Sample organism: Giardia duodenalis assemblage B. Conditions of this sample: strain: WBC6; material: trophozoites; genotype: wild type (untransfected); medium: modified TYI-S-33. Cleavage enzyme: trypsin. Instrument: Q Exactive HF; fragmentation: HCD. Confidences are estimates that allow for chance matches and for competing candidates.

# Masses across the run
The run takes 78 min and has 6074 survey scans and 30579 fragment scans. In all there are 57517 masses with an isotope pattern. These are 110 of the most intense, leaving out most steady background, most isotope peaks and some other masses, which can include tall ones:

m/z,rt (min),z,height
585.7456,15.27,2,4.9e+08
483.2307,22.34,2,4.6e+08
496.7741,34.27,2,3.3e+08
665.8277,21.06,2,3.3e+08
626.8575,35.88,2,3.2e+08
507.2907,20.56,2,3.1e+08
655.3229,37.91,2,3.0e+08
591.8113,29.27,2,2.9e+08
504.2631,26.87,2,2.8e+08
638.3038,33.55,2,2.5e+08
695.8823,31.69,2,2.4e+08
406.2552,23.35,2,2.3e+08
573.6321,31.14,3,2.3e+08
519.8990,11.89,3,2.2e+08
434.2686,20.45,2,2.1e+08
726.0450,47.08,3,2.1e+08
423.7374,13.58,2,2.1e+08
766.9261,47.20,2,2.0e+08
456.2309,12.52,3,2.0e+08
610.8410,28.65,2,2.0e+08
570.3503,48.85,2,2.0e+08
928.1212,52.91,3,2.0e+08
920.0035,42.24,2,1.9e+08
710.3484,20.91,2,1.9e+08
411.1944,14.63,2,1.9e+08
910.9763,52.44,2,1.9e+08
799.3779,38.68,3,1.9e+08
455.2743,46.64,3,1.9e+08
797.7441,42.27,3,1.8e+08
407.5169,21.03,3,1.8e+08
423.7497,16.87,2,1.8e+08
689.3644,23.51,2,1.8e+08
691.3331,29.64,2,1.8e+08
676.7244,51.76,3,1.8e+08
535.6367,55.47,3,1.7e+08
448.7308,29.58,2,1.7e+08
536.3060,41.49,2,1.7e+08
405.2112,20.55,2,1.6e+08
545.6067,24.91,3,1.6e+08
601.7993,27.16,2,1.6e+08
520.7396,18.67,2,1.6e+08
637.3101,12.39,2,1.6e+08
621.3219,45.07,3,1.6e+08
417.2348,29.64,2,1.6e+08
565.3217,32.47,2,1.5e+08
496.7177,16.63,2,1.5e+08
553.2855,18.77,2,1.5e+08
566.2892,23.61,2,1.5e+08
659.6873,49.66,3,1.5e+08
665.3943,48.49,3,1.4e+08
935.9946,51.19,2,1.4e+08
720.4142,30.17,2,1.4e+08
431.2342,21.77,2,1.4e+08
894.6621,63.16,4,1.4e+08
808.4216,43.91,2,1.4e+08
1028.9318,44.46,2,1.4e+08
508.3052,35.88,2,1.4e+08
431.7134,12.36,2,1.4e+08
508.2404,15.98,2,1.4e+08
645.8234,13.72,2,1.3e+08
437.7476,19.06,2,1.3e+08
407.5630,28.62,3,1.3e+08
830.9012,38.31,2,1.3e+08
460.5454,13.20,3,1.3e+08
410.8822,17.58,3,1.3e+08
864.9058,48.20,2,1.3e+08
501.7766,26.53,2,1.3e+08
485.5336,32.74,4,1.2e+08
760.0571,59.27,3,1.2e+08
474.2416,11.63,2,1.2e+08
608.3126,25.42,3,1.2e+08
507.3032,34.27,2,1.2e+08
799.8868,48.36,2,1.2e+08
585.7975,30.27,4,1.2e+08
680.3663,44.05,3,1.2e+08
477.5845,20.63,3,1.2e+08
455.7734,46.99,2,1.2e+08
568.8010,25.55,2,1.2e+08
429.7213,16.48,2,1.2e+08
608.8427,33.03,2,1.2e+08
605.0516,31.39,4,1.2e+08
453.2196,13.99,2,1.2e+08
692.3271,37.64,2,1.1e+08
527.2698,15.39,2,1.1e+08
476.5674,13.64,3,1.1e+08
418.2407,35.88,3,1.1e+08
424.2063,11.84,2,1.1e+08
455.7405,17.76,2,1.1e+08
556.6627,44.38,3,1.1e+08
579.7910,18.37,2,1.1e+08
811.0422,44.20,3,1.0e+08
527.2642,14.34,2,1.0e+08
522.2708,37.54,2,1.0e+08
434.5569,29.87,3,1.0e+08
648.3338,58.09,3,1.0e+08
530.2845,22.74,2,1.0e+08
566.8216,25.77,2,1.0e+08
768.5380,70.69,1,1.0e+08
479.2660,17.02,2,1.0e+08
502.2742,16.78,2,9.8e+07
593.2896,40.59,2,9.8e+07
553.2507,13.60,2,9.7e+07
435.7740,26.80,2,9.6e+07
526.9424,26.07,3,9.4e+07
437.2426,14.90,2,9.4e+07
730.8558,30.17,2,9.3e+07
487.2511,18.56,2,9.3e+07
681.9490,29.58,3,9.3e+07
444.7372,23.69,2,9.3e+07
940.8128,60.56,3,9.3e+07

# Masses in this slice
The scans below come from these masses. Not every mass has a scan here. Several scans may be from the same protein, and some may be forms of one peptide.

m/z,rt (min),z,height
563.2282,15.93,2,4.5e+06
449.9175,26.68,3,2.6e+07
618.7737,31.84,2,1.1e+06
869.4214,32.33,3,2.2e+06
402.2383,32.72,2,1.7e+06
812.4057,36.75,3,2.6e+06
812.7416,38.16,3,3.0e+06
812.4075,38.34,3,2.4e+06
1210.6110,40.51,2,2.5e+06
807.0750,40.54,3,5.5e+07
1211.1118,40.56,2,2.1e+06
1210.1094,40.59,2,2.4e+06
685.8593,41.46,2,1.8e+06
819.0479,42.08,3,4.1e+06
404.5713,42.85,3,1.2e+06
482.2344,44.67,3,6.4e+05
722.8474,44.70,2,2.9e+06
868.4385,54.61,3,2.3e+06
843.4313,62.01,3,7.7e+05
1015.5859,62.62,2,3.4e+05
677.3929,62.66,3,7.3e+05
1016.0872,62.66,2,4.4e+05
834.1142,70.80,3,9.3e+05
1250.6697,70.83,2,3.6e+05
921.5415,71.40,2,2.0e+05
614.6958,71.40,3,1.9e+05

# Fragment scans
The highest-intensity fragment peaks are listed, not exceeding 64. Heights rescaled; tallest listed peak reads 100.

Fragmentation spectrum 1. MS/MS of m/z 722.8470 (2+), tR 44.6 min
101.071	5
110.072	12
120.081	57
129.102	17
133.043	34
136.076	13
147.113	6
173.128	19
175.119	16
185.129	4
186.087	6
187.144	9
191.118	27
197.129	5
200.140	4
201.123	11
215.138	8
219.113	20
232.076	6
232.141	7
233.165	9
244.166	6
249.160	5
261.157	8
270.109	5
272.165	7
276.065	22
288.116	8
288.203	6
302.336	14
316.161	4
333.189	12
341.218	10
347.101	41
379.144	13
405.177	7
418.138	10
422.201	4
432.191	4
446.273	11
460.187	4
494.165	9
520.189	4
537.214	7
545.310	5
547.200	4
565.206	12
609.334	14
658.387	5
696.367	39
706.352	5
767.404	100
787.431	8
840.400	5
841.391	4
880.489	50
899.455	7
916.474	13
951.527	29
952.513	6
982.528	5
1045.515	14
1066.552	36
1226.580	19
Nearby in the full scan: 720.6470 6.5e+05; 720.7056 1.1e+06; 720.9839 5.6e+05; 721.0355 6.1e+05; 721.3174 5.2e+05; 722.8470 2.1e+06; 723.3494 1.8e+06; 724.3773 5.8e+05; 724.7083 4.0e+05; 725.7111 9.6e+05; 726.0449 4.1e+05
Explained peaks:
- 175.119: y1
- 232.141: y2
- 333.189: y3
- 446.273: y4
- 609.334: y5
- 696.367: y6
- 767.404: y7
- 880.489: y8
- 951.527: y9
- 1066.552: y10
- 1226.580: y11
- 219.113: b2
- 379.144: b3
- 494.165: b4
- 565.206: b5
- 316.161: y3-NH3
- 547.200: b5-H2O
- 191.118: a2
- 537.214: a5
- 185.129: internal AI
- 187.144: internal LT-CO
- 197.129: internal LT-H2O
- 215.138: internal LT
- 232.076: internal AC[+57.0215]
- 276.065: internal C[+57.0215]D
- 347.101: internal AC[+57.0215]D
- 418.138: internal AC[+57.0215]DA
- 460.187: internal C[+57.0215]DAI
- 120.081: Imm-F
- 133.043: Imm-C(cam)
- 136.076: Imm-Y
Sequence: FAC[+57.0215]DAIASYLTGR (0.99)
Probable co-eluting peptide: ADTLEEELQELR (2+), giving y2 288.203, y5 658.387, y6 787.431, y7 916.474, y8 1045.515

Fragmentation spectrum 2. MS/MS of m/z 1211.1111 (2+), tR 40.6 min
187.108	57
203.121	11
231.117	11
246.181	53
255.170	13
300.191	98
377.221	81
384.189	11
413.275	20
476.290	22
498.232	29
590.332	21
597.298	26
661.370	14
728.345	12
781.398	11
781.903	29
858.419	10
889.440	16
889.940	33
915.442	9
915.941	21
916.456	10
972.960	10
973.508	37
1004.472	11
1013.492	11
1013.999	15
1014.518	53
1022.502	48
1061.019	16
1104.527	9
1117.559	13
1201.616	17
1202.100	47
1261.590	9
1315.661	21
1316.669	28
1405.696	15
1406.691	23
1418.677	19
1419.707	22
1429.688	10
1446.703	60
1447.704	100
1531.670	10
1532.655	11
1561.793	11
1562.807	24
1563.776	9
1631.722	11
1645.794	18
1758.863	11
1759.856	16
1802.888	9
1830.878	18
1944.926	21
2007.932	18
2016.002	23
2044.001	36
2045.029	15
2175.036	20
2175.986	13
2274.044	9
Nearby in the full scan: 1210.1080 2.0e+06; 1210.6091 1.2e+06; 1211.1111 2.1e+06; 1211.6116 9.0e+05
Explained peaks:
- 246.181: y2
- 377.221: y3
- 476.290: y4
- 590.332: y5
- 661.370: y6
- 973.508: y9
- 1405.696: y13
- 1561.793: y14
- 781.398: y14++
- 889.440: y16++
- 2007.932: y18
- 1004.472: y18++
- 1061.019: y19++
- 1117.559: y20++
- 187.108: b2
- 300.191: b3
- 413.275: b4
- 1316.669: b12
- 1447.704: b13
- 1645.794: b15
- 1759.856: b16
- 1830.878: b17
- 915.941: b17++
- 1944.926: b18
- 972.960: b18++
- 2044.001: b19
- 1022.502: b19++
- 2175.036: b20
- 1429.688: b13-H2O
- 1013.492: b19-H2O++
- 1013.999: b19-NH3++
- 1802.888: a17
- 2016.002: a19
- 1201.616: prec-H2O++
- 1202.100: prec-NH3++
- 203.121: internal VM-CO
- 231.117: internal VM
- 384.189: internal PTNA
- 498.232: internal PTNAN
- 597.298: internal PTNANV
- 781.903: y14++ isotope
- 889.940: y16++ isotope
- 1406.691: y13 isotope
- 1562.807: y14 isotope
Sequence: SVIIN[+0.9840]DTDRPGFMPTNANVMVK with an M+1 precursor (0.85) or SVIINDTDRPGFMPTN[+0.9840]ANVMVK with an M+1 precursor (0.05)

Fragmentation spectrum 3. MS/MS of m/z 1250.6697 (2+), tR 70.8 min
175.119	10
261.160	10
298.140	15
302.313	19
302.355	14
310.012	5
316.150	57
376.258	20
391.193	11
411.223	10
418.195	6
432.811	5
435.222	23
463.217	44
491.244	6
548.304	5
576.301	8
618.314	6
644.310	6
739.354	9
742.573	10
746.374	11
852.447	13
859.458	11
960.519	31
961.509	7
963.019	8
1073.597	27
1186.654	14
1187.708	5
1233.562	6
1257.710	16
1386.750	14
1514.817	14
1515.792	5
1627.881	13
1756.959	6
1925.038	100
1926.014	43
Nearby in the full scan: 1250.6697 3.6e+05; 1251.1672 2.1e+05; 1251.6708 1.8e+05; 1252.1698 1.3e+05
Explained peaks:
- 175.119: y1
- 391.193: y3
- 618.314: y5
- 746.374: y6
- 859.458: y7
- 960.519: y8
- 1073.597: y9
- 1257.710: y11
- 1386.750: y12
- 1514.817: y13
- 1627.881: y14
- 1756.959: y15
- 1925.038: y17
- 963.019: y17++
- 316.150: b3
- 463.217: b4
- 576.301: b5
- 298.140: b3-H2O
- 435.222: a4
- 548.304: a5
- 261.160: internal LF
- 411.223: internal IPAE
Sequence: SDLFIPAELQEAILTLQNLSER (0.99)

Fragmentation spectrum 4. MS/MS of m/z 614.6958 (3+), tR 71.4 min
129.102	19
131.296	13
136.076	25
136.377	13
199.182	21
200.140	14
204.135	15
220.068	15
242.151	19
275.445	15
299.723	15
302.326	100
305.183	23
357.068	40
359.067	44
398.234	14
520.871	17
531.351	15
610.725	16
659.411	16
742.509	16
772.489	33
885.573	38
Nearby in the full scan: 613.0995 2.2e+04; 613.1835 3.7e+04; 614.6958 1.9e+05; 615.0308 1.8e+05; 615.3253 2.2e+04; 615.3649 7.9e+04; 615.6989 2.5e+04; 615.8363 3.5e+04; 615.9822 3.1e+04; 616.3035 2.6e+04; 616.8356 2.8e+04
Explained peaks:
- 204.135: y2
- 305.183: y3
- 531.351: y5
- 659.411: y6
- 772.489: y7
- 885.573: y8
- 129.102: y1-H2O
Sequence: IDSWSVGVILIQILTGK (0.90)

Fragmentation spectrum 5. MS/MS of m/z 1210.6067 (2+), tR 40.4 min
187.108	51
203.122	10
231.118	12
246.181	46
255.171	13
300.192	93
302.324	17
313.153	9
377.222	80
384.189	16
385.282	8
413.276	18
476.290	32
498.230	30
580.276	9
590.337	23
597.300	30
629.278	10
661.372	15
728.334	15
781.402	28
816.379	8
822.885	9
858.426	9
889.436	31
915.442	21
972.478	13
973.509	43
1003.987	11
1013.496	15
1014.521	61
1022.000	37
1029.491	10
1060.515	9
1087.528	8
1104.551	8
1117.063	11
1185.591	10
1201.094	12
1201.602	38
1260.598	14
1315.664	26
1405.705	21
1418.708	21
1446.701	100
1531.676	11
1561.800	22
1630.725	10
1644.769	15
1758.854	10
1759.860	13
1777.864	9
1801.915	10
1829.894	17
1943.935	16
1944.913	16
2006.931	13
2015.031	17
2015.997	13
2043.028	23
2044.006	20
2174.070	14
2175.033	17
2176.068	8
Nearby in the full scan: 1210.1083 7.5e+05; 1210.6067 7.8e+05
Explained peaks:
- 246.181: y2
- 377.222: y3
- 476.290: y4
- 590.337: y5
- 661.372: y6
- 973.509: y9
- 1104.551: y10
- 1405.705: y13
- 1561.800: y14
- 781.402: y14++
- 1777.864: y16
- 889.436: y16++
- 2006.931: y18
- 1003.987: y18++
- 1060.515: y19++
- 1117.063: y20++
- 187.108: b2
- 300.192: b3
- 413.276: b4
- 858.426: b8
- 1014.521: b9
- 1315.664: b12
- 1446.701: b13
- 1758.854: b16
- 1829.894: b17
- 915.442: b17++
- 1943.935: b18
- 972.478: b18++
- 2043.028: b19
- 1022.000: b19++
- 2174.070: b20
- 1087.528: b20++
- 1759.860: y16-H2O
- 1013.496: b19-NH3++
- 385.282: a4
- 1418.708: a13
- 1201.094: prec-H2O++
- 1201.602: prec-NH3++
- 203.122: internal VM-CO
- 231.118: internal VM
- 313.153: internal PTN
- 384.189: internal PTNA
- 498.230: internal PTNAN
- 597.300: internal PTNANV
Sequence: SVIINDTDRPGFMPTNANVMVK with an M+1 precursor (0.99)

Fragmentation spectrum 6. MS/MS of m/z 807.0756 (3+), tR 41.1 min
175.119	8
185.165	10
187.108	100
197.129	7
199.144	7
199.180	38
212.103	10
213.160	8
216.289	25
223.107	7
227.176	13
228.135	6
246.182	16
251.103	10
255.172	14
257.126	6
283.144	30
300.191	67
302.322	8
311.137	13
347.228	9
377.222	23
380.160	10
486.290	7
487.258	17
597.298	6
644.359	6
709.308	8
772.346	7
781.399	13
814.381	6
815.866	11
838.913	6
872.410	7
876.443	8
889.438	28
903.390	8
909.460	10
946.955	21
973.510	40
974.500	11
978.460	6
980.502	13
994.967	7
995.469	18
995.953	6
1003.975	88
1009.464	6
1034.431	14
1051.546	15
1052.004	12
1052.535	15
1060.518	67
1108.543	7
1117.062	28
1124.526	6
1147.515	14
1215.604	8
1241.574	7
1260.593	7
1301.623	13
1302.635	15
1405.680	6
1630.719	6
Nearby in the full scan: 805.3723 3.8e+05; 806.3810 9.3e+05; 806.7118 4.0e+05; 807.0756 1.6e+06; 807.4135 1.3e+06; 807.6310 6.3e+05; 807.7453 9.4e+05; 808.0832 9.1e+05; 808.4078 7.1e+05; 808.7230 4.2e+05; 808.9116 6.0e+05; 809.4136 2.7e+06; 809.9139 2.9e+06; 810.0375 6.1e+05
Explained peaks:
- 246.182: y2
- 377.222: y3
- 973.510: y9
- 487.258: y9++
- 1405.680: y13
- 781.399: y14++
- 838.913: y15++
- 889.438: y16++
- 946.955: y17++
- 1003.975: y18++
- 1060.518: y19++
- 1117.062: y20++
- 187.108: b2
- 300.191: b3
- 994.967: y18-H2O++
- 995.469: y18-NH3++
- 1052.004: y19-NH3++
- 1108.543: y20-NH3++
- 814.381: b15-NH3++
- 185.165: internal VI-CO
- 199.180: internal II-CO
- 213.160: internal VI
- 227.176: internal II
- 228.135: internal IN
- 597.298: internal PTNANV
Sequence: SVIINDTDRPGFMPTNANVMVK (0.99)

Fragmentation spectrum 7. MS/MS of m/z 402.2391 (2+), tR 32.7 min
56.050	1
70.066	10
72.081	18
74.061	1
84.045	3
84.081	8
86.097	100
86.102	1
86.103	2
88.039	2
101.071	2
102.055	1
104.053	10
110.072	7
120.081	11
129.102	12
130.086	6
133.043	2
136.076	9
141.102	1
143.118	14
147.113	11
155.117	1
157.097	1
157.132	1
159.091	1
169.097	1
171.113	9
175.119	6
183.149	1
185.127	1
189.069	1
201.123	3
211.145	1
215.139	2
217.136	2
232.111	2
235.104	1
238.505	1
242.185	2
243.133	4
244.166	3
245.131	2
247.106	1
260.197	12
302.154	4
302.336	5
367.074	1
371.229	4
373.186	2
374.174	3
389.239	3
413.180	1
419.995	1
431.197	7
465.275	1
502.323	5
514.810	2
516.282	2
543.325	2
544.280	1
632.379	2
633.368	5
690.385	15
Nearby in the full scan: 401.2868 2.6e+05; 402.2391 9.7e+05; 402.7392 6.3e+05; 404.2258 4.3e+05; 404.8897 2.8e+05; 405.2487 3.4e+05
Explained peaks:
- 147.113: y1
- 260.197: y2
- 389.239: y3
- 502.323: y4
- 633.368: y5
- 690.385: y6
- 171.113: b2
- 302.154: b3
- 544.280: b5
- 129.102: y1-H2O
- 130.086: y1-NH3
- 242.185: y2-H2O
- 371.229: y3-H2O
- 143.118: a2
- 516.282: a5
- 189.069: internal GM
- 215.139: internal IE-CO
- 217.136: internal MI-CO
- 243.133: internal IE
- 245.131: internal MI
- 374.174: internal MIE
- 431.197: internal GMIE
- 84.045: Imm-E-H2O
- 84.081: Imm-K-NH3
- 86.097: Imm-L/I
- 102.055: Imm-E
- 104.053: Imm-M
Sequence: LGMIEIK (0.99)

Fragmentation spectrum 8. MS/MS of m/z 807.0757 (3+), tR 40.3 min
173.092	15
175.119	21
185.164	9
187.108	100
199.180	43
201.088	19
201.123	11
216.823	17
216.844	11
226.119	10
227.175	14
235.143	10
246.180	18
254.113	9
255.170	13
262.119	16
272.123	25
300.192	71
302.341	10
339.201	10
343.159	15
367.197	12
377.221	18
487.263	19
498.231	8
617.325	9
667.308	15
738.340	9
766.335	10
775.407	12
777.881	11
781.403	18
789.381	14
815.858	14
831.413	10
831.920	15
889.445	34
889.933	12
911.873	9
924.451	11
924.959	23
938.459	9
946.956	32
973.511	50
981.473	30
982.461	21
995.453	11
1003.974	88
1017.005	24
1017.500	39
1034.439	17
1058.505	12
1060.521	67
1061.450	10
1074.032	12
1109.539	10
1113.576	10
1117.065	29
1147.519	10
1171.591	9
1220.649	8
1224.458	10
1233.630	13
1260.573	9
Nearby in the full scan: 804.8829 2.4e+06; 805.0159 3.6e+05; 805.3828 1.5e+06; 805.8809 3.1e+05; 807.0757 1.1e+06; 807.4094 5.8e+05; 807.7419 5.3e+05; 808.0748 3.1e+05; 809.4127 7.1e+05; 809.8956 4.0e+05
The same precursor as scan 6. Shared peaks include scan 6's y9, y9++, y14++, y16++, y17++, y18++, y19++ and y20++.
Explained peaks:
- 246.180: y2
- 377.221: y3
- 775.407: y7
- 973.511: y9
- 487.263: y9++
- 781.403: y14++
- 889.445: y16++
- 946.956: y17++
- 1003.974: y18++
- 1060.521: y19++
- 1117.065: y20++
- 187.108: b2
- 300.192: b3
- 1233.630: y11-H2O
- 995.453: y18-NH3++
- 199.180: internal II-CO
- 227.175: internal II
- 343.159: internal IND
- 498.231: internal PTNAN
Sequence: SVIINDTDRPGFMPTNANVMVK (0.90)

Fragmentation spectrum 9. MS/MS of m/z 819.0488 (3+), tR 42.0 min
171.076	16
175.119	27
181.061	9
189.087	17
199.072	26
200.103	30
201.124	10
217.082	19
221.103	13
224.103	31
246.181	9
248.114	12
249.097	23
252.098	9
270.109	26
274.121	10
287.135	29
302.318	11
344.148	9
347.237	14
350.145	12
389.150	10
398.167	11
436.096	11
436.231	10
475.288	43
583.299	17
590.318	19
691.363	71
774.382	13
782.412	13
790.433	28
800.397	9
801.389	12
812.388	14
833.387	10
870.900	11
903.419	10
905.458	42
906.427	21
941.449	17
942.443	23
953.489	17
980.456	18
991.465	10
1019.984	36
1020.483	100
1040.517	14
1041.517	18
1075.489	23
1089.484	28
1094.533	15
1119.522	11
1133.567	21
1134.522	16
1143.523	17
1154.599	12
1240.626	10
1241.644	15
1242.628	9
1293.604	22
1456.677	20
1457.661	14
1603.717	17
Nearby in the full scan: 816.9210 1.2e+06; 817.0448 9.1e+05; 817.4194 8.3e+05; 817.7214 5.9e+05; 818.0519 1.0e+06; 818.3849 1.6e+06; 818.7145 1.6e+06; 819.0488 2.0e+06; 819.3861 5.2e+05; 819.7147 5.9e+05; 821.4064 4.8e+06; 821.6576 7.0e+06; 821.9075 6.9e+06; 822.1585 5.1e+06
Explained peaks:
- 246.181: y2
- 475.288: y5
- 590.318: y6
- 691.363: y7
- 790.433: y8
- 905.458: y9
- 1020.483: y10
- 1133.567: y11
- 1293.604: y12
- 1456.677: y13
- 1603.717: y14
- 870.900: y15++
- 906.427: y16++
- 991.465: y18++
- 1019.984: y19++
- 1119.522: y21++
- 217.082: b2
- 201.124: y4-NH3++
- 1075.489: y20-NH3++
- 199.072: b2-H2O
- 270.109: b3-H2O
- 398.167: b4-H2O
- 833.387: b9-H2O
- 980.456: b10-H2O
- 1143.523: b11-H2O
- 189.087: a2
- 200.103: internal AQ
- 274.121: internal C[+57.0215]L
- 287.135: internal SAQ
- 344.148: internal LDD
- 389.150: internal C[+57.0215]LD
Sequence: ESAQGGLAHFYC[+57.0215]LDDVTDGATVK with an M+1 precursor (0.90)

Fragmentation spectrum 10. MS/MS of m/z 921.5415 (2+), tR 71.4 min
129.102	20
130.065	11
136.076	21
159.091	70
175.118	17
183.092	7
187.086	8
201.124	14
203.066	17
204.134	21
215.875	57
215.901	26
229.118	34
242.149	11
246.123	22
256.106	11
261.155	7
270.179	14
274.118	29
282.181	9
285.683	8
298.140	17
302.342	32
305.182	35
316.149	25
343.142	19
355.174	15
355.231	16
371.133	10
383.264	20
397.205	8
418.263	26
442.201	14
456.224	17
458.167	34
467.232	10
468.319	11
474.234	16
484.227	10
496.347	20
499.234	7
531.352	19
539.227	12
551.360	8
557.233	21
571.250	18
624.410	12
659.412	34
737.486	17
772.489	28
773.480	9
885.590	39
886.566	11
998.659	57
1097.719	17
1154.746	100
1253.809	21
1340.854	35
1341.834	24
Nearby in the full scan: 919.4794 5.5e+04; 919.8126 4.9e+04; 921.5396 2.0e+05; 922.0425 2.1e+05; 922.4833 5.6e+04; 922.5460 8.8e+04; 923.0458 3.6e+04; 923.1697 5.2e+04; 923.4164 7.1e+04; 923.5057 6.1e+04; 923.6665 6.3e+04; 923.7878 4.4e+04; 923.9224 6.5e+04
The same neutral mass as scan 4, at another charge and at about the same time. Recurring here: that scan's y2, y3, y5, y6, y7 and y8.
Explained peaks:
- 204.134: y2
- 305.182: y3
- 418.263: y4
- 531.352: y5
- 659.412: y6
- 772.489: y7
- 885.590: y8
- 998.659: y9
- 1097.719: y10
- 1154.746: y11
- 1253.809: y12
- 1340.854: y13
- 229.118: b2
- 316.149: b3
- 129.102: y1-H2O
- 298.140: b3-H2O
- 484.227: b4-H2O
- 571.250: b5-H2O
- 201.124: a2
- 203.066: internal DS
- 242.149: internal IQ
- 246.123: internal SW-CO
- 256.106: internal SW-H2O
- 270.179: internal GVI
- 274.118: internal SW
- 355.231: internal LIQ
- 383.264: internal GVIL
- 468.319: internal ILIQ
- 159.091: Imm-W
Sequence: IDSWSVGVILIQILTGK (0.99)

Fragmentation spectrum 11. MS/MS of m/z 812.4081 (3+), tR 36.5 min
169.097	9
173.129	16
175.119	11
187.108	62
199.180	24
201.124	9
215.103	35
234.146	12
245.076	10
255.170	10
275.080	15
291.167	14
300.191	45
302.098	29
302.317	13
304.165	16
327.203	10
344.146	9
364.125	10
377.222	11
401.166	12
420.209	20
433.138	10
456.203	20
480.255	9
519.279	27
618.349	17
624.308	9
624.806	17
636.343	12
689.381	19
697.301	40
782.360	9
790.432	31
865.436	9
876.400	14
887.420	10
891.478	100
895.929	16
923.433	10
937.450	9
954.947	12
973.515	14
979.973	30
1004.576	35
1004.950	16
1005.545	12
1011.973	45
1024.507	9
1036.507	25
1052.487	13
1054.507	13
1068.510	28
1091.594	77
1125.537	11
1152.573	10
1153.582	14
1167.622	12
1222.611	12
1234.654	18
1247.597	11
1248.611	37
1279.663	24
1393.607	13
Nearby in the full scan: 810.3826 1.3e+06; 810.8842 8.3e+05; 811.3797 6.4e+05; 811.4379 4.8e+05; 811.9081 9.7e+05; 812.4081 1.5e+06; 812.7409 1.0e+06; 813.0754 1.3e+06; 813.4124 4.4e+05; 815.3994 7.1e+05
Against scan 8, this peptide measures about 16.00 Da heavier. Recurring here: that scan's b2, b3, y3 and y9. Shifted by that mass, divided by the ion's charge: scan 8's y17++ to 954.947, y18++ to 1011.973, y19++ to 1068.510.
Explained peaks:
- 377.222: y3
- 973.515: y9
- 954.947: y17++
- 1011.973: y18++
- 1068.510: y19++
- 187.108: b2
- 300.191: b3
- 923.433: b17++
- 979.973: y18-CH4SO++
- 169.097: b2-H2O
Sequence: SVIINDTDRPGFM[+15.9949]PTNANVMVK (0.90)
Probable co-eluting peptide: VDEGMSITTAVVEGSK (2+), giving b2 215.103, y2 234.146, y3 291.167, b3 344.146, b4 401.166, y4 420.209, y5 519.279, y6 618.349, y7 689.381, y8 790.432, y9 891.478, y11 1091.594, y13 1279.663

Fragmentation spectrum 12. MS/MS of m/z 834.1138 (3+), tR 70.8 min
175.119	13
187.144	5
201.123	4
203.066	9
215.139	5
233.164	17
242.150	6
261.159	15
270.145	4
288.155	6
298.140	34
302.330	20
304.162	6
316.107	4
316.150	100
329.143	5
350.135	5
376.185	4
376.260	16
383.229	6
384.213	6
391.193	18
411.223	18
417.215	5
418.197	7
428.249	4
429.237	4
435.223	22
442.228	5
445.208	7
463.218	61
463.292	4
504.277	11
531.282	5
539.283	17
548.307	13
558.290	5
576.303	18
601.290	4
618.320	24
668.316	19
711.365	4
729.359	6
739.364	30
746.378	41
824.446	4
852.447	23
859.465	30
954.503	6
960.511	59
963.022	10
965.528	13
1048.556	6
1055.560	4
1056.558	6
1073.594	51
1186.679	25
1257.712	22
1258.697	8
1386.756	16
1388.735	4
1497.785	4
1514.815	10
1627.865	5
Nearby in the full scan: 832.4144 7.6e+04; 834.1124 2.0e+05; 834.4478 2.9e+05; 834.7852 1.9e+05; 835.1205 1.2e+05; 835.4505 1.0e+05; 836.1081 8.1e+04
The same neutral mass as scan 3, at another charge and at about the same time. The peaks in common include scan 3's y6, y7, y8, y9, y11, y12, y13 and y17++.
Explained peaks:
- 175.119: y1
- 304.162: y2
- 391.193: y3
- 504.277: y4
- 618.320: y5
- 746.378: y6
- 859.465: y7
- 960.511: y8
- 1073.594: y9
- 1186.679: y10
- 1257.712: y11
- 1386.756: y12
- 1514.815: y13
- 963.022: y17++
- 203.066: b2
- 316.150: b3
- 463.218: b4
- 576.303: b5
- 601.290: y5-NH3
- 729.359: y6-NH3
- 1497.785: y13-NH3
- 954.503: y17-NH3++
- 298.140: b3-H2O
- 445.208: b4-H2O
- 558.290: b5-H2O
- 288.155: a3
- 435.223: a4
- 548.307: a5
- 187.144: internal LT-CO
- 201.123: internal LS
- 215.139: internal LT
- 233.164: internal LF-CO
- 242.150: internal LQ
- 261.159: internal LF
- 329.143: internal QEA
- 376.185: internal DLF
- 411.223: internal IPAE
- 442.228: internal AELQ
- 539.283: internal PAELQ
Sequence: SDLFIPAELQEAILTLQNLSER (0.99)

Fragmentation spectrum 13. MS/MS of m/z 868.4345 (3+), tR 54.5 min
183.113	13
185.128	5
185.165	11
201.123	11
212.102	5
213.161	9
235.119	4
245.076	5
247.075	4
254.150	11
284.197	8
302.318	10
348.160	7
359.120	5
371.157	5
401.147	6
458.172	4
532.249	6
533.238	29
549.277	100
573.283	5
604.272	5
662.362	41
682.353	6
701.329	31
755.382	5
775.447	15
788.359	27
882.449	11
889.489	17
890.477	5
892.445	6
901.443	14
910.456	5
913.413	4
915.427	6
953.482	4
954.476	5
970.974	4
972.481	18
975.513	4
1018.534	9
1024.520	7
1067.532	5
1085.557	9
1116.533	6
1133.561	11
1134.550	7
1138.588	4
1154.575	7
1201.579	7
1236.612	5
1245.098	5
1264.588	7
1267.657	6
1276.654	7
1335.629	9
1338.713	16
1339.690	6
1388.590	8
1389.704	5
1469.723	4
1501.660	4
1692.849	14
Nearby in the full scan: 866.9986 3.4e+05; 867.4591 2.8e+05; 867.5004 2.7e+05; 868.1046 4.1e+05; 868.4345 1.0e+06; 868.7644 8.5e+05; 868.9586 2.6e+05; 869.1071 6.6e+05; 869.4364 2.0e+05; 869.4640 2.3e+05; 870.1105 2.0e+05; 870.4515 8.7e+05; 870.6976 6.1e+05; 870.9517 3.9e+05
Explained peaks:
- 549.277: y4
- 662.362: y5
- 775.447: y6
- 889.489: y7
- 1018.534: y8
- 1133.561: y9
- 1264.588: y10
- 1335.629: y11
- 1692.849: y14
- 1201.579: y21++
- 1245.098: y22++
- 201.123: b2
- 573.283: b6
- 910.456: b9
- 1154.575: b11
- 1267.657: b12
- 1338.713: b13
- 1469.723: b14
- 970.974: b18++
- 532.249: y4-NH3
- 1116.533: y9-NH3
- 1236.612: y22-NH3++
- 183.113: b2-H2O
- 254.150: b3-H2O
- 755.382: b8-H2O
- 892.445: b9-H2O
- 1067.532: b20-NH3++
- 185.128: internal AL
- 212.102: internal PN
- 235.119: internal HP
- 245.076: internal DE
- 247.075: internal MD
- 359.120: internal DEN
Sequence: LSATEALSHPFLAMDENLLPNYR with an M+1 precursor (0.99)

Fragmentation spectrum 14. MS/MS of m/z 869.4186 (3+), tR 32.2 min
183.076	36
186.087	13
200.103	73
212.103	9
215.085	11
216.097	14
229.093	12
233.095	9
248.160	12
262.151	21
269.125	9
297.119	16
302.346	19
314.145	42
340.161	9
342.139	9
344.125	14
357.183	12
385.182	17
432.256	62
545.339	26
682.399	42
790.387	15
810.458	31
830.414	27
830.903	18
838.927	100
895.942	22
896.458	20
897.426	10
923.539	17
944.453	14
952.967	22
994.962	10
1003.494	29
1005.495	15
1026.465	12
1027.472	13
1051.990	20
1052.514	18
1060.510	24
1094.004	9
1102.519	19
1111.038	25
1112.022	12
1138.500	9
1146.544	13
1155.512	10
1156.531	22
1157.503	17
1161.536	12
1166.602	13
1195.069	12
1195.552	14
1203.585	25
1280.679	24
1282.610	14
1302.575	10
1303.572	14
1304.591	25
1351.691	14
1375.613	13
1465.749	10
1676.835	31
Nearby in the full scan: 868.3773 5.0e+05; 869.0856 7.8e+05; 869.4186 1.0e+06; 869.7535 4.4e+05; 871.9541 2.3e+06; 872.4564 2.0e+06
Explained peaks:
- 262.151: y2
- 432.256: y4
- 545.339: y5
- 682.399: y6
- 810.458: y7
- 923.539: y8
- 1280.679: y11
- 1465.749: y13
- 1676.835: y15
- 838.927: y15++
- 895.942: y16++
- 952.967: y17++
- 1003.494: y18++
- 1060.510: y19++
- 1111.038: y20++
- 1146.544: y21++
- 1203.585: y22++
- 200.103: b2
- 314.145: b3
- 385.182: b4
- 1026.465: b10
- 830.414: y15-NH3++
- 944.453: y17-NH3++
- 1051.990: y19-NH3++
- 1102.519: y20-NH3++
- 1195.069: y22-NH3++
- 183.076: b2-NH3
- 297.119: b3-NH3
- 186.087: internal NA
- 212.103: internal NP
- 216.097: internal TN
- 229.093: internal NN
- 1027.472: b10 isotope
Sequence: AQNATNTNNPNNANNELQHLGLSR with an M+1 precursor (0.99)

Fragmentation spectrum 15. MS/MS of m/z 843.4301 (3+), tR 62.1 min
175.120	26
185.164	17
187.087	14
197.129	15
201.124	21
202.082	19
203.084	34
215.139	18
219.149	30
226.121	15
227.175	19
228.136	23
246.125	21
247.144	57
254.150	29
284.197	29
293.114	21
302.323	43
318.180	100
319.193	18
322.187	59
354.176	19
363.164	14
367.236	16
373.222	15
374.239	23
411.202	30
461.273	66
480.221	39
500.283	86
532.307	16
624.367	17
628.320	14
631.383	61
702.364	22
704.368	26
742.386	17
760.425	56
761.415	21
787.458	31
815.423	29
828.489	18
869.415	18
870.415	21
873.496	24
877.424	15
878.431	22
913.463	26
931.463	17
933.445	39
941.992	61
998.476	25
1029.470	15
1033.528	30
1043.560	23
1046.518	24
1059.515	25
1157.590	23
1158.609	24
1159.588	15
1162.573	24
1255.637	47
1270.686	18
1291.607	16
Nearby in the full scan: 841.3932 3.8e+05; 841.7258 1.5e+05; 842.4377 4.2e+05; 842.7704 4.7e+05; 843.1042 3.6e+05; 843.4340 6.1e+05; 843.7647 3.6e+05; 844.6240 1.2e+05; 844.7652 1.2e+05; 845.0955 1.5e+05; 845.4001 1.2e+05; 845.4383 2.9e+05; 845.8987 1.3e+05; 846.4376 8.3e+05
Explained peaks:
- 374.239: y3
- 461.273: y4
- 631.383: y6
- 760.425: y7
- 873.496: y8
- 1033.528: y9
- 1162.573: y10
- 1291.607: y11
- 247.144: b2
- 318.180: b3
- 702.364: b7
- 219.149: a2
- 254.150: internal PGV
- 367.236: internal PGVL
Sequence: FVAMPGVLSGLYEEC[+57.0215]IEGISNIK with an M+2 precursor (0.99)

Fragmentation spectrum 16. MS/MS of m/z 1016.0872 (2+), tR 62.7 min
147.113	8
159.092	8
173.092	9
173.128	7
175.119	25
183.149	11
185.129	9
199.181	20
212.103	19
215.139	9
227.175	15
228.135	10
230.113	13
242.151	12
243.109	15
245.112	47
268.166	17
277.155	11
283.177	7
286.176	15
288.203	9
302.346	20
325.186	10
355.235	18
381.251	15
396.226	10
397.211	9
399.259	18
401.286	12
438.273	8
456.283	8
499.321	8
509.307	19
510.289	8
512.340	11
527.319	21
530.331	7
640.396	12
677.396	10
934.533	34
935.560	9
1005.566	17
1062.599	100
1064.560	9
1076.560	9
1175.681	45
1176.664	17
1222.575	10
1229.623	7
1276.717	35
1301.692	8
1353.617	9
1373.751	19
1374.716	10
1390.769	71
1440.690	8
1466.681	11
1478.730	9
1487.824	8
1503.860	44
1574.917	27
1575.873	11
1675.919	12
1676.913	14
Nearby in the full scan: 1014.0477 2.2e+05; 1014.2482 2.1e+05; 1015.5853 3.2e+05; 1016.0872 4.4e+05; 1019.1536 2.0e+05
Explained peaks:
- 175.119: y1
- 288.203: y2
- 401.286: y3
- 530.331: y4
- 677.396: y5
- 934.533: y8
- 1005.566: y9
- 1062.599: y10
- 1175.681: y11
- 1276.717: y12
- 1390.769: y13
- 1503.860: y14
- 1574.917: y15
- 1675.919: y16
- 227.175: b2
- 355.235: b3
- 456.283: b4
- 527.319: b5
- 640.396: b6
- 1373.751: y13-NH3
- 438.273: b4-H2O
- 509.307: b5-H2O
- 510.289: b5-NH3
- 199.181: a2
- 499.321: a5
- 173.092: internal TA
- 185.129: internal AI
- 212.103: internal QT-H2O
- 215.139: internal TL
- 228.135: internal IN
- 230.113: internal QT
- 242.151: internal LQ
- 268.166: internal TAI-H2O
- 286.176: internal TAI
- 1676.913: y16 isotope
Sequence: LLQTAINTLGAGTVFEILR with an M+1 precursor (0.99)

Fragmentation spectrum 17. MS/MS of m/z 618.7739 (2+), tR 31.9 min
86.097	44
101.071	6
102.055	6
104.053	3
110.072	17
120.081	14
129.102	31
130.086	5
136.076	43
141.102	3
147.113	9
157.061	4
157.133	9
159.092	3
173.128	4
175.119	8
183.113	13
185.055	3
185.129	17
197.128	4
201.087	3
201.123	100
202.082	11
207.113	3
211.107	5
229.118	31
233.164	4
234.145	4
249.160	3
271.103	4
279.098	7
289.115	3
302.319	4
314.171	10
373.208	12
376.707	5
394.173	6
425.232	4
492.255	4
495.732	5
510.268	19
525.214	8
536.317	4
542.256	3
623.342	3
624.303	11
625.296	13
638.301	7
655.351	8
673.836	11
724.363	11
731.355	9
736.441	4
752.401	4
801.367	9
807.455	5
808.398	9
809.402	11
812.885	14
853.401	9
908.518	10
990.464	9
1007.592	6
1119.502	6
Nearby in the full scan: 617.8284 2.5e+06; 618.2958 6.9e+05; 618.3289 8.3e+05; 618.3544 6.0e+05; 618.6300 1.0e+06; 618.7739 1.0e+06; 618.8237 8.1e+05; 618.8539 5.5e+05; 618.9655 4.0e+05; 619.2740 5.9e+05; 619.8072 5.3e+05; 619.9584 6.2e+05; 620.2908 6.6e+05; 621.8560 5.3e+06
Explained peaks:
- 147.113: y1
- 234.145: y2
- 394.173: y3
- 525.214: y4
- 638.301: y5
- 801.367: y6
- 202.082: b2
- 289.115: b3
- 129.102: y1-H2O
- 130.086: y1-NH3
- 185.055: b2-NH3
- 271.103: b3-H2O
- 86.097: Imm-L/I
- 104.053: Imm-M
- 120.081: Imm-F
- 136.076: Imm-Y
Sequence: SNSFYIMC[+57.0215]SK (0.99)

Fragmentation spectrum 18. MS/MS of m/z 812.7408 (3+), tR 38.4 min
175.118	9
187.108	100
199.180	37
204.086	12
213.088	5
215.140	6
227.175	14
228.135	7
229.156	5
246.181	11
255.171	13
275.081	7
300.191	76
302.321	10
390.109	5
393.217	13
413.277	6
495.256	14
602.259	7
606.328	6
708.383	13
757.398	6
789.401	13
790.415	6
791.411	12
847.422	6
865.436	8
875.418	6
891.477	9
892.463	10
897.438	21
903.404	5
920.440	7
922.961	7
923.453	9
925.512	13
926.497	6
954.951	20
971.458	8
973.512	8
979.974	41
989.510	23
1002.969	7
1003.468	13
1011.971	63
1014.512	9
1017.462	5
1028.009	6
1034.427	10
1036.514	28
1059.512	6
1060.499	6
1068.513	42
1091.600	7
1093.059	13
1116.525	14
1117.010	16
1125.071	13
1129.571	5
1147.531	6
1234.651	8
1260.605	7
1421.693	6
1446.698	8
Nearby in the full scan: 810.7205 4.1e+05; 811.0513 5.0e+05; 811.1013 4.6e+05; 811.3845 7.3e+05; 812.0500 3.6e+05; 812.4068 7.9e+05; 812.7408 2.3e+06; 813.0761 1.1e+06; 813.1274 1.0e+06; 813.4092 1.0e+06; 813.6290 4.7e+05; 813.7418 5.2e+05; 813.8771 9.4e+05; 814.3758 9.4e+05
Explained peaks:
- 246.181: y2
- 393.217: y3
- 606.328: y5
- 791.411: y7
- 892.463: y8
- 989.510: y9
- 495.256: y9++
- 1421.693: y13
- 789.401: y14++
- 897.438: y16++
- 954.951: y17++
- 1011.971: y18++
- 1068.513: y19++
- 187.108: b2
- 300.191: b3
- 413.277: b4
- 1446.698: b13
- 229.156: y2-NH3
- 925.512: y9-CH4SO
- 757.398: y14-CH4SO++
- 865.436: y16-CH4SO++
- 979.974: y18-CH4SO++
- 1002.969: y18-H2O++
- 1003.468: y18-NH3++
- 1036.514: y19-CH4SO++
- 1059.512: y19-H2O++
- 199.180: internal II-CO
- 227.175: internal II
- 228.135: internal IN
Sequence: SVIINDTDRPGFMPTNANVM[+15.9949]VK with an M+1 precursor (0.99)

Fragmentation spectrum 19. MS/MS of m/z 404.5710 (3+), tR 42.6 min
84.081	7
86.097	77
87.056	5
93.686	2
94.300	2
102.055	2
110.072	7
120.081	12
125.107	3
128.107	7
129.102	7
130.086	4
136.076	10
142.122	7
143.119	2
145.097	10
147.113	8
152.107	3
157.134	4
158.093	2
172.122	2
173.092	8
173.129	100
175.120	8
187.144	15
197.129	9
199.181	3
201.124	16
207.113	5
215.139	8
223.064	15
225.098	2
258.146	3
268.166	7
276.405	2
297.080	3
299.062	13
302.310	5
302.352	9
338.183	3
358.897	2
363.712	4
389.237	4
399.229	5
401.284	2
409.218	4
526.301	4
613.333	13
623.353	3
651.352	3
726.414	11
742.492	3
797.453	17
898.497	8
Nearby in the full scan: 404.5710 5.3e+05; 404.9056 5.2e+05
Explained peaks:
- 147.113: y1
- 389.237: y3
- 526.301: y4
- 613.333: y5
- 726.414: y6
- 363.712: y6++
- 797.453: y7
- 399.229: y7++
- 898.497: y8
- 201.124: b2
- 129.102: y1-H2O
- 130.086: y1-NH3
- 258.146: y2-H2O
- 173.129: a2
- 145.097: internal TA-CO
- 173.092: internal TA
- 187.144: internal LT-CO
- 197.129: internal LT-H2O
- 215.139: internal LT
- 225.098: internal SH
- 338.183: internal LSH
- 409.218: internal ALSH
- 84.081: Imm-K-NH3
- 86.097: Imm-L/I
- 102.055: Imm-E
- 110.072: Imm-H
Sequence: SILTALSHLEK (0.99)

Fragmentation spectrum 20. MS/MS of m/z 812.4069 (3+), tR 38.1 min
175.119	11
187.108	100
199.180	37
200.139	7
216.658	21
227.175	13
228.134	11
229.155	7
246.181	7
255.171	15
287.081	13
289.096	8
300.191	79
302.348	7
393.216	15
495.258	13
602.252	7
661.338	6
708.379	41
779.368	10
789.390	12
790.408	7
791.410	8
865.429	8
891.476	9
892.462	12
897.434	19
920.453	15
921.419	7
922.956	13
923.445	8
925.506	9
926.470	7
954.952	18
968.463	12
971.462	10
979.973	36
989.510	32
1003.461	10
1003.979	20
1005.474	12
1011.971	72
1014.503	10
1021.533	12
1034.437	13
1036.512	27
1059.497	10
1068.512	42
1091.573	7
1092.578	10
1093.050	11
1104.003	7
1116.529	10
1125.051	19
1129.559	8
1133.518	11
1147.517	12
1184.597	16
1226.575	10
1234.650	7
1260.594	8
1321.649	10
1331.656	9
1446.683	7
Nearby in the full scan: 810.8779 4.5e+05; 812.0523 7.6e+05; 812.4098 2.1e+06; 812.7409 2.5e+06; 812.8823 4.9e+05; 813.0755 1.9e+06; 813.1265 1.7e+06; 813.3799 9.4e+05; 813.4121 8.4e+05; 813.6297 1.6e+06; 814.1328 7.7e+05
The same precursor as scan 11, but 2 min later. A modification may sit on another residue here, which would move the fragments between the two sites. The peaks in common include scan 11's b2, b3, y17++, y18++ and y19++.
Explained peaks:
- 246.181: y2
- 393.216: y3
- 791.410: y7
- 892.462: y8
- 989.510: y9
- 495.258: y9++
- 789.390: y14++
- 897.434: y16++
- 954.952: y17++
- 1011.971: y18++
- 1068.512: y19++
- 1125.051: y20++
- 187.108: b2
- 300.191: b3
- 1446.683: b13
- 229.155: y2-NH3
- 925.506: y9-CH4SO
- 922.956: y17-CH4SO++
- 979.973: y18-CH4SO++
- 1003.461: y18-NH3++
- 1036.512: y19-CH4SO++
- 1059.497: y19-H2O++
- 1093.050: y20-CH4SO++
- 1116.529: y20-NH3++
- 199.180: internal II-CO
- 200.139: internal IN-CO
- 227.175: internal II
- 228.134: internal IN
Sequence: SVIINDTDRPGFMPTNANVM[+15.9949]VK (0.99)

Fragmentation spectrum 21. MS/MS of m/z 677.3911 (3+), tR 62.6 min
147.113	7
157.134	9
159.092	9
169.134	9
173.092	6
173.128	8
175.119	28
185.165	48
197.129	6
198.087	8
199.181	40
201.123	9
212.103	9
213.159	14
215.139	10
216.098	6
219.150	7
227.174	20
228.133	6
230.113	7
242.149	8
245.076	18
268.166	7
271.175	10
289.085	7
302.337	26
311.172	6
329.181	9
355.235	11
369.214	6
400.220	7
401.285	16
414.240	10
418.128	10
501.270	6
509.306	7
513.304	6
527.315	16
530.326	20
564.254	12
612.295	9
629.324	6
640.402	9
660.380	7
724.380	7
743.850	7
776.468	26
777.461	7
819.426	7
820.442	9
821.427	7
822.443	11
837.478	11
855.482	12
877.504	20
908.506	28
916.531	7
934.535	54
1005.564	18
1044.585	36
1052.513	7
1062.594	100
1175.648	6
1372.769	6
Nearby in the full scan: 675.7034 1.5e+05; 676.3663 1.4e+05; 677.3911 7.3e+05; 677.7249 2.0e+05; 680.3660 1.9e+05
Explained peaks:
- 175.119: y1
- 401.285: y3
- 530.326: y4
- 776.468: y6
- 877.504: y7
- 934.535: y8
- 1005.564: y9
- 1062.594: y10
- 227.174: b2
- 355.235: b3
- 527.315: b5
- 640.402: b6
- 855.482: b8
- 271.175: y2-NH3
- 513.304: y4-NH3
- 660.380: y5-NH3
- 916.531: y8-H2O
- 1044.585: y10-H2O
- 1372.769: y13-H2O
- 509.306: b5-H2O
- 837.478: b8-H2O
- 199.181: a2
- 173.092: internal TA
- 173.128: internal TV-CO
- 197.129: internal TL-H2O
- 198.087: internal NT-H2O
- 201.123: internal TV
- 212.103: internal QT-H2O
- 215.139: internal TL
- 216.098: internal NT
- 228.133: internal IN
- 230.113: internal QT
- 242.149: internal LQ
- 311.172: internal INT-H2O
- 329.181: internal INT
- 400.220: internal TAIN
Sequence: LLQTAINTLGAGTVFEILR (0.99)

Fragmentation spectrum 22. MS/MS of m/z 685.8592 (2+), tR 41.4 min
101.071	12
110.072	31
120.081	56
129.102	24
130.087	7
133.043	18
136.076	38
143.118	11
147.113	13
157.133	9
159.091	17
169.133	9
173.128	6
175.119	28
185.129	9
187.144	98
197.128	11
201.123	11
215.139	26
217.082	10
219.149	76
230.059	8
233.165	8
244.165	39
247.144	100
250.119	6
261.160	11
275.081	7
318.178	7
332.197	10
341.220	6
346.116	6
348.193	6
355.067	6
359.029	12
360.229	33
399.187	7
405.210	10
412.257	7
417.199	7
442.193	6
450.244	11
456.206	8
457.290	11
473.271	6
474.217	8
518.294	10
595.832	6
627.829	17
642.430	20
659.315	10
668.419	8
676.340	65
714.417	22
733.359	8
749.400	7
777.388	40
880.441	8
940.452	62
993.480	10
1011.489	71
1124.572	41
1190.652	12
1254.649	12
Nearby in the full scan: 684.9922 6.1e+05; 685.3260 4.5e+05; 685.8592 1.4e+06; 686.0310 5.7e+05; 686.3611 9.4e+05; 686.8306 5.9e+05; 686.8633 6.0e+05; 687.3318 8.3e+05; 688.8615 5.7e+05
Explained peaks:
- 175.119: y1
- 450.244: y3
- 676.340: y5
- 777.388: y6
- 940.452: y7
- 1011.489: y8
- 1124.572: y9
- 247.144: b2
- 360.229: b3
- 659.315: y5-NH3
- 993.480: y8-H2O
- 219.149: a2
- 157.133: internal LA-CO
- 185.129: internal LA
- 233.165: internal FL-CO
- 261.160: internal FL
- 332.197: internal FLA
- 348.193: internal LAY
- 101.071: Imm-Q
- 120.081: Imm-F
- 136.076: Imm-Y
Sequence: VFLAYTPEFQR (0.99)

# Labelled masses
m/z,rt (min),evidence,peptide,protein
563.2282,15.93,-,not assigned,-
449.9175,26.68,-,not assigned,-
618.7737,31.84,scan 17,SNSFYIMC[+57.0215]SK,non-specific serine/threonine protein kinase (A0A132P1K1)
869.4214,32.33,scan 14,AQNATNTNNPNNANNELQHLGLSR with an M+1 precursor,non-specific serine/threonine protein kinase (A0A132P1K1)
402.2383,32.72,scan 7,LGMIEIK,non-specific serine/threonine protein kinase (A0A132P1K1)
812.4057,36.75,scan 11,SVIINDTDRPGFM[+15.9949]PTNANVMVK,-
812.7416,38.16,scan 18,SVIINDTDRPGFMPTNANVM[+15.9949]VK with an M+1 precursor,-
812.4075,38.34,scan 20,SVIINDTDRPGFMPTNANVM[+15.9949]VK,-
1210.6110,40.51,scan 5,SVIINDTDRPGFMPTNANVMVK with an M+1 precursor,-
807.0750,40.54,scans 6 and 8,SVIINDTDRPGFMPTNANVMVK,-
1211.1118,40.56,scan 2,SVIIN[+0.9840]DTDRPGFMPTNANVMVK with an M+1 precursor,-
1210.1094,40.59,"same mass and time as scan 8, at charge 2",SVIINDTDRPGFMPTNANVMVK,-
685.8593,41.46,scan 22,VFLAYTPEFQR,non-specific serine/threonine protein kinase (A0A132P1K1)
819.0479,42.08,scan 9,ESAQGGLAHFYC[+57.0215]LDDVTDGATVK with an M+1 precursor,-
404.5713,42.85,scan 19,SILTALSHLEK,non-specific serine/threonine protein kinase (A0A132P1K1)
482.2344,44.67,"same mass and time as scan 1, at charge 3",FAC[+57.0215]DAIASYLTGR,-
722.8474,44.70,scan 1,FAC[+57.0215]DAIASYLTGR,-
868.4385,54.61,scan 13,LSATEALSHPFLAMDENLLPNYR with an M+1 precursor,non-specific serine/threonine protein kinase (A0A132P1K1)
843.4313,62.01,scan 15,FVAMPGVLSGLYEEC[+57.0215]IEGISNIK with an M+2 precursor,non-specific serine/threonine protein kinase (A0A132P1K1)
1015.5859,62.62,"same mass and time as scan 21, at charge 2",LLQTAINTLGAGTVFEILR,non-specific serine/threonine protein kinase (A0A132P1K1)
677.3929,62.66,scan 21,LLQTAINTLGAGTVFEILR,non-specific serine/threonine protein kinase (A0A132P1K1)
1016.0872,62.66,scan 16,LLQTAINTLGAGTVFEILR with an M+1 precursor,non-specific serine/threonine protein kinase (A0A132P1K1)
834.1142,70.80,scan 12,SDLFIPAELQEAILTLQNLSER,non-specific serine/threonine protein kinase (A0A132P1K1)
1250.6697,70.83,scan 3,SDLFIPAELQEAILTLQNLSER,non-specific serine/threonine protein kinase (A0A132P1K1)
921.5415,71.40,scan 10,IDSWSVGVILIQILTGK,non-specific serine/threonine protein kinase (A0A132P1K1)
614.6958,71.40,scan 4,IDSWSVGVILIQILTGK,non-specific serine/threonine protein kinase (A0A132P1K1)

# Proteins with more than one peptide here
- Scans 3, 4, 7, 10, 12, 13, 14, 15, 16, 17, 19, 21 and 22: 10 peptides of non-specific serine/threonine protein kinase (QR46_0180, A0A132P1K1). These scans cover residues 50-60, 136-146, 308-324, 411-433, 892-898, 1360-1391, 1417-1440, 1511-1533 and 1578-1596 of its 1702 residues.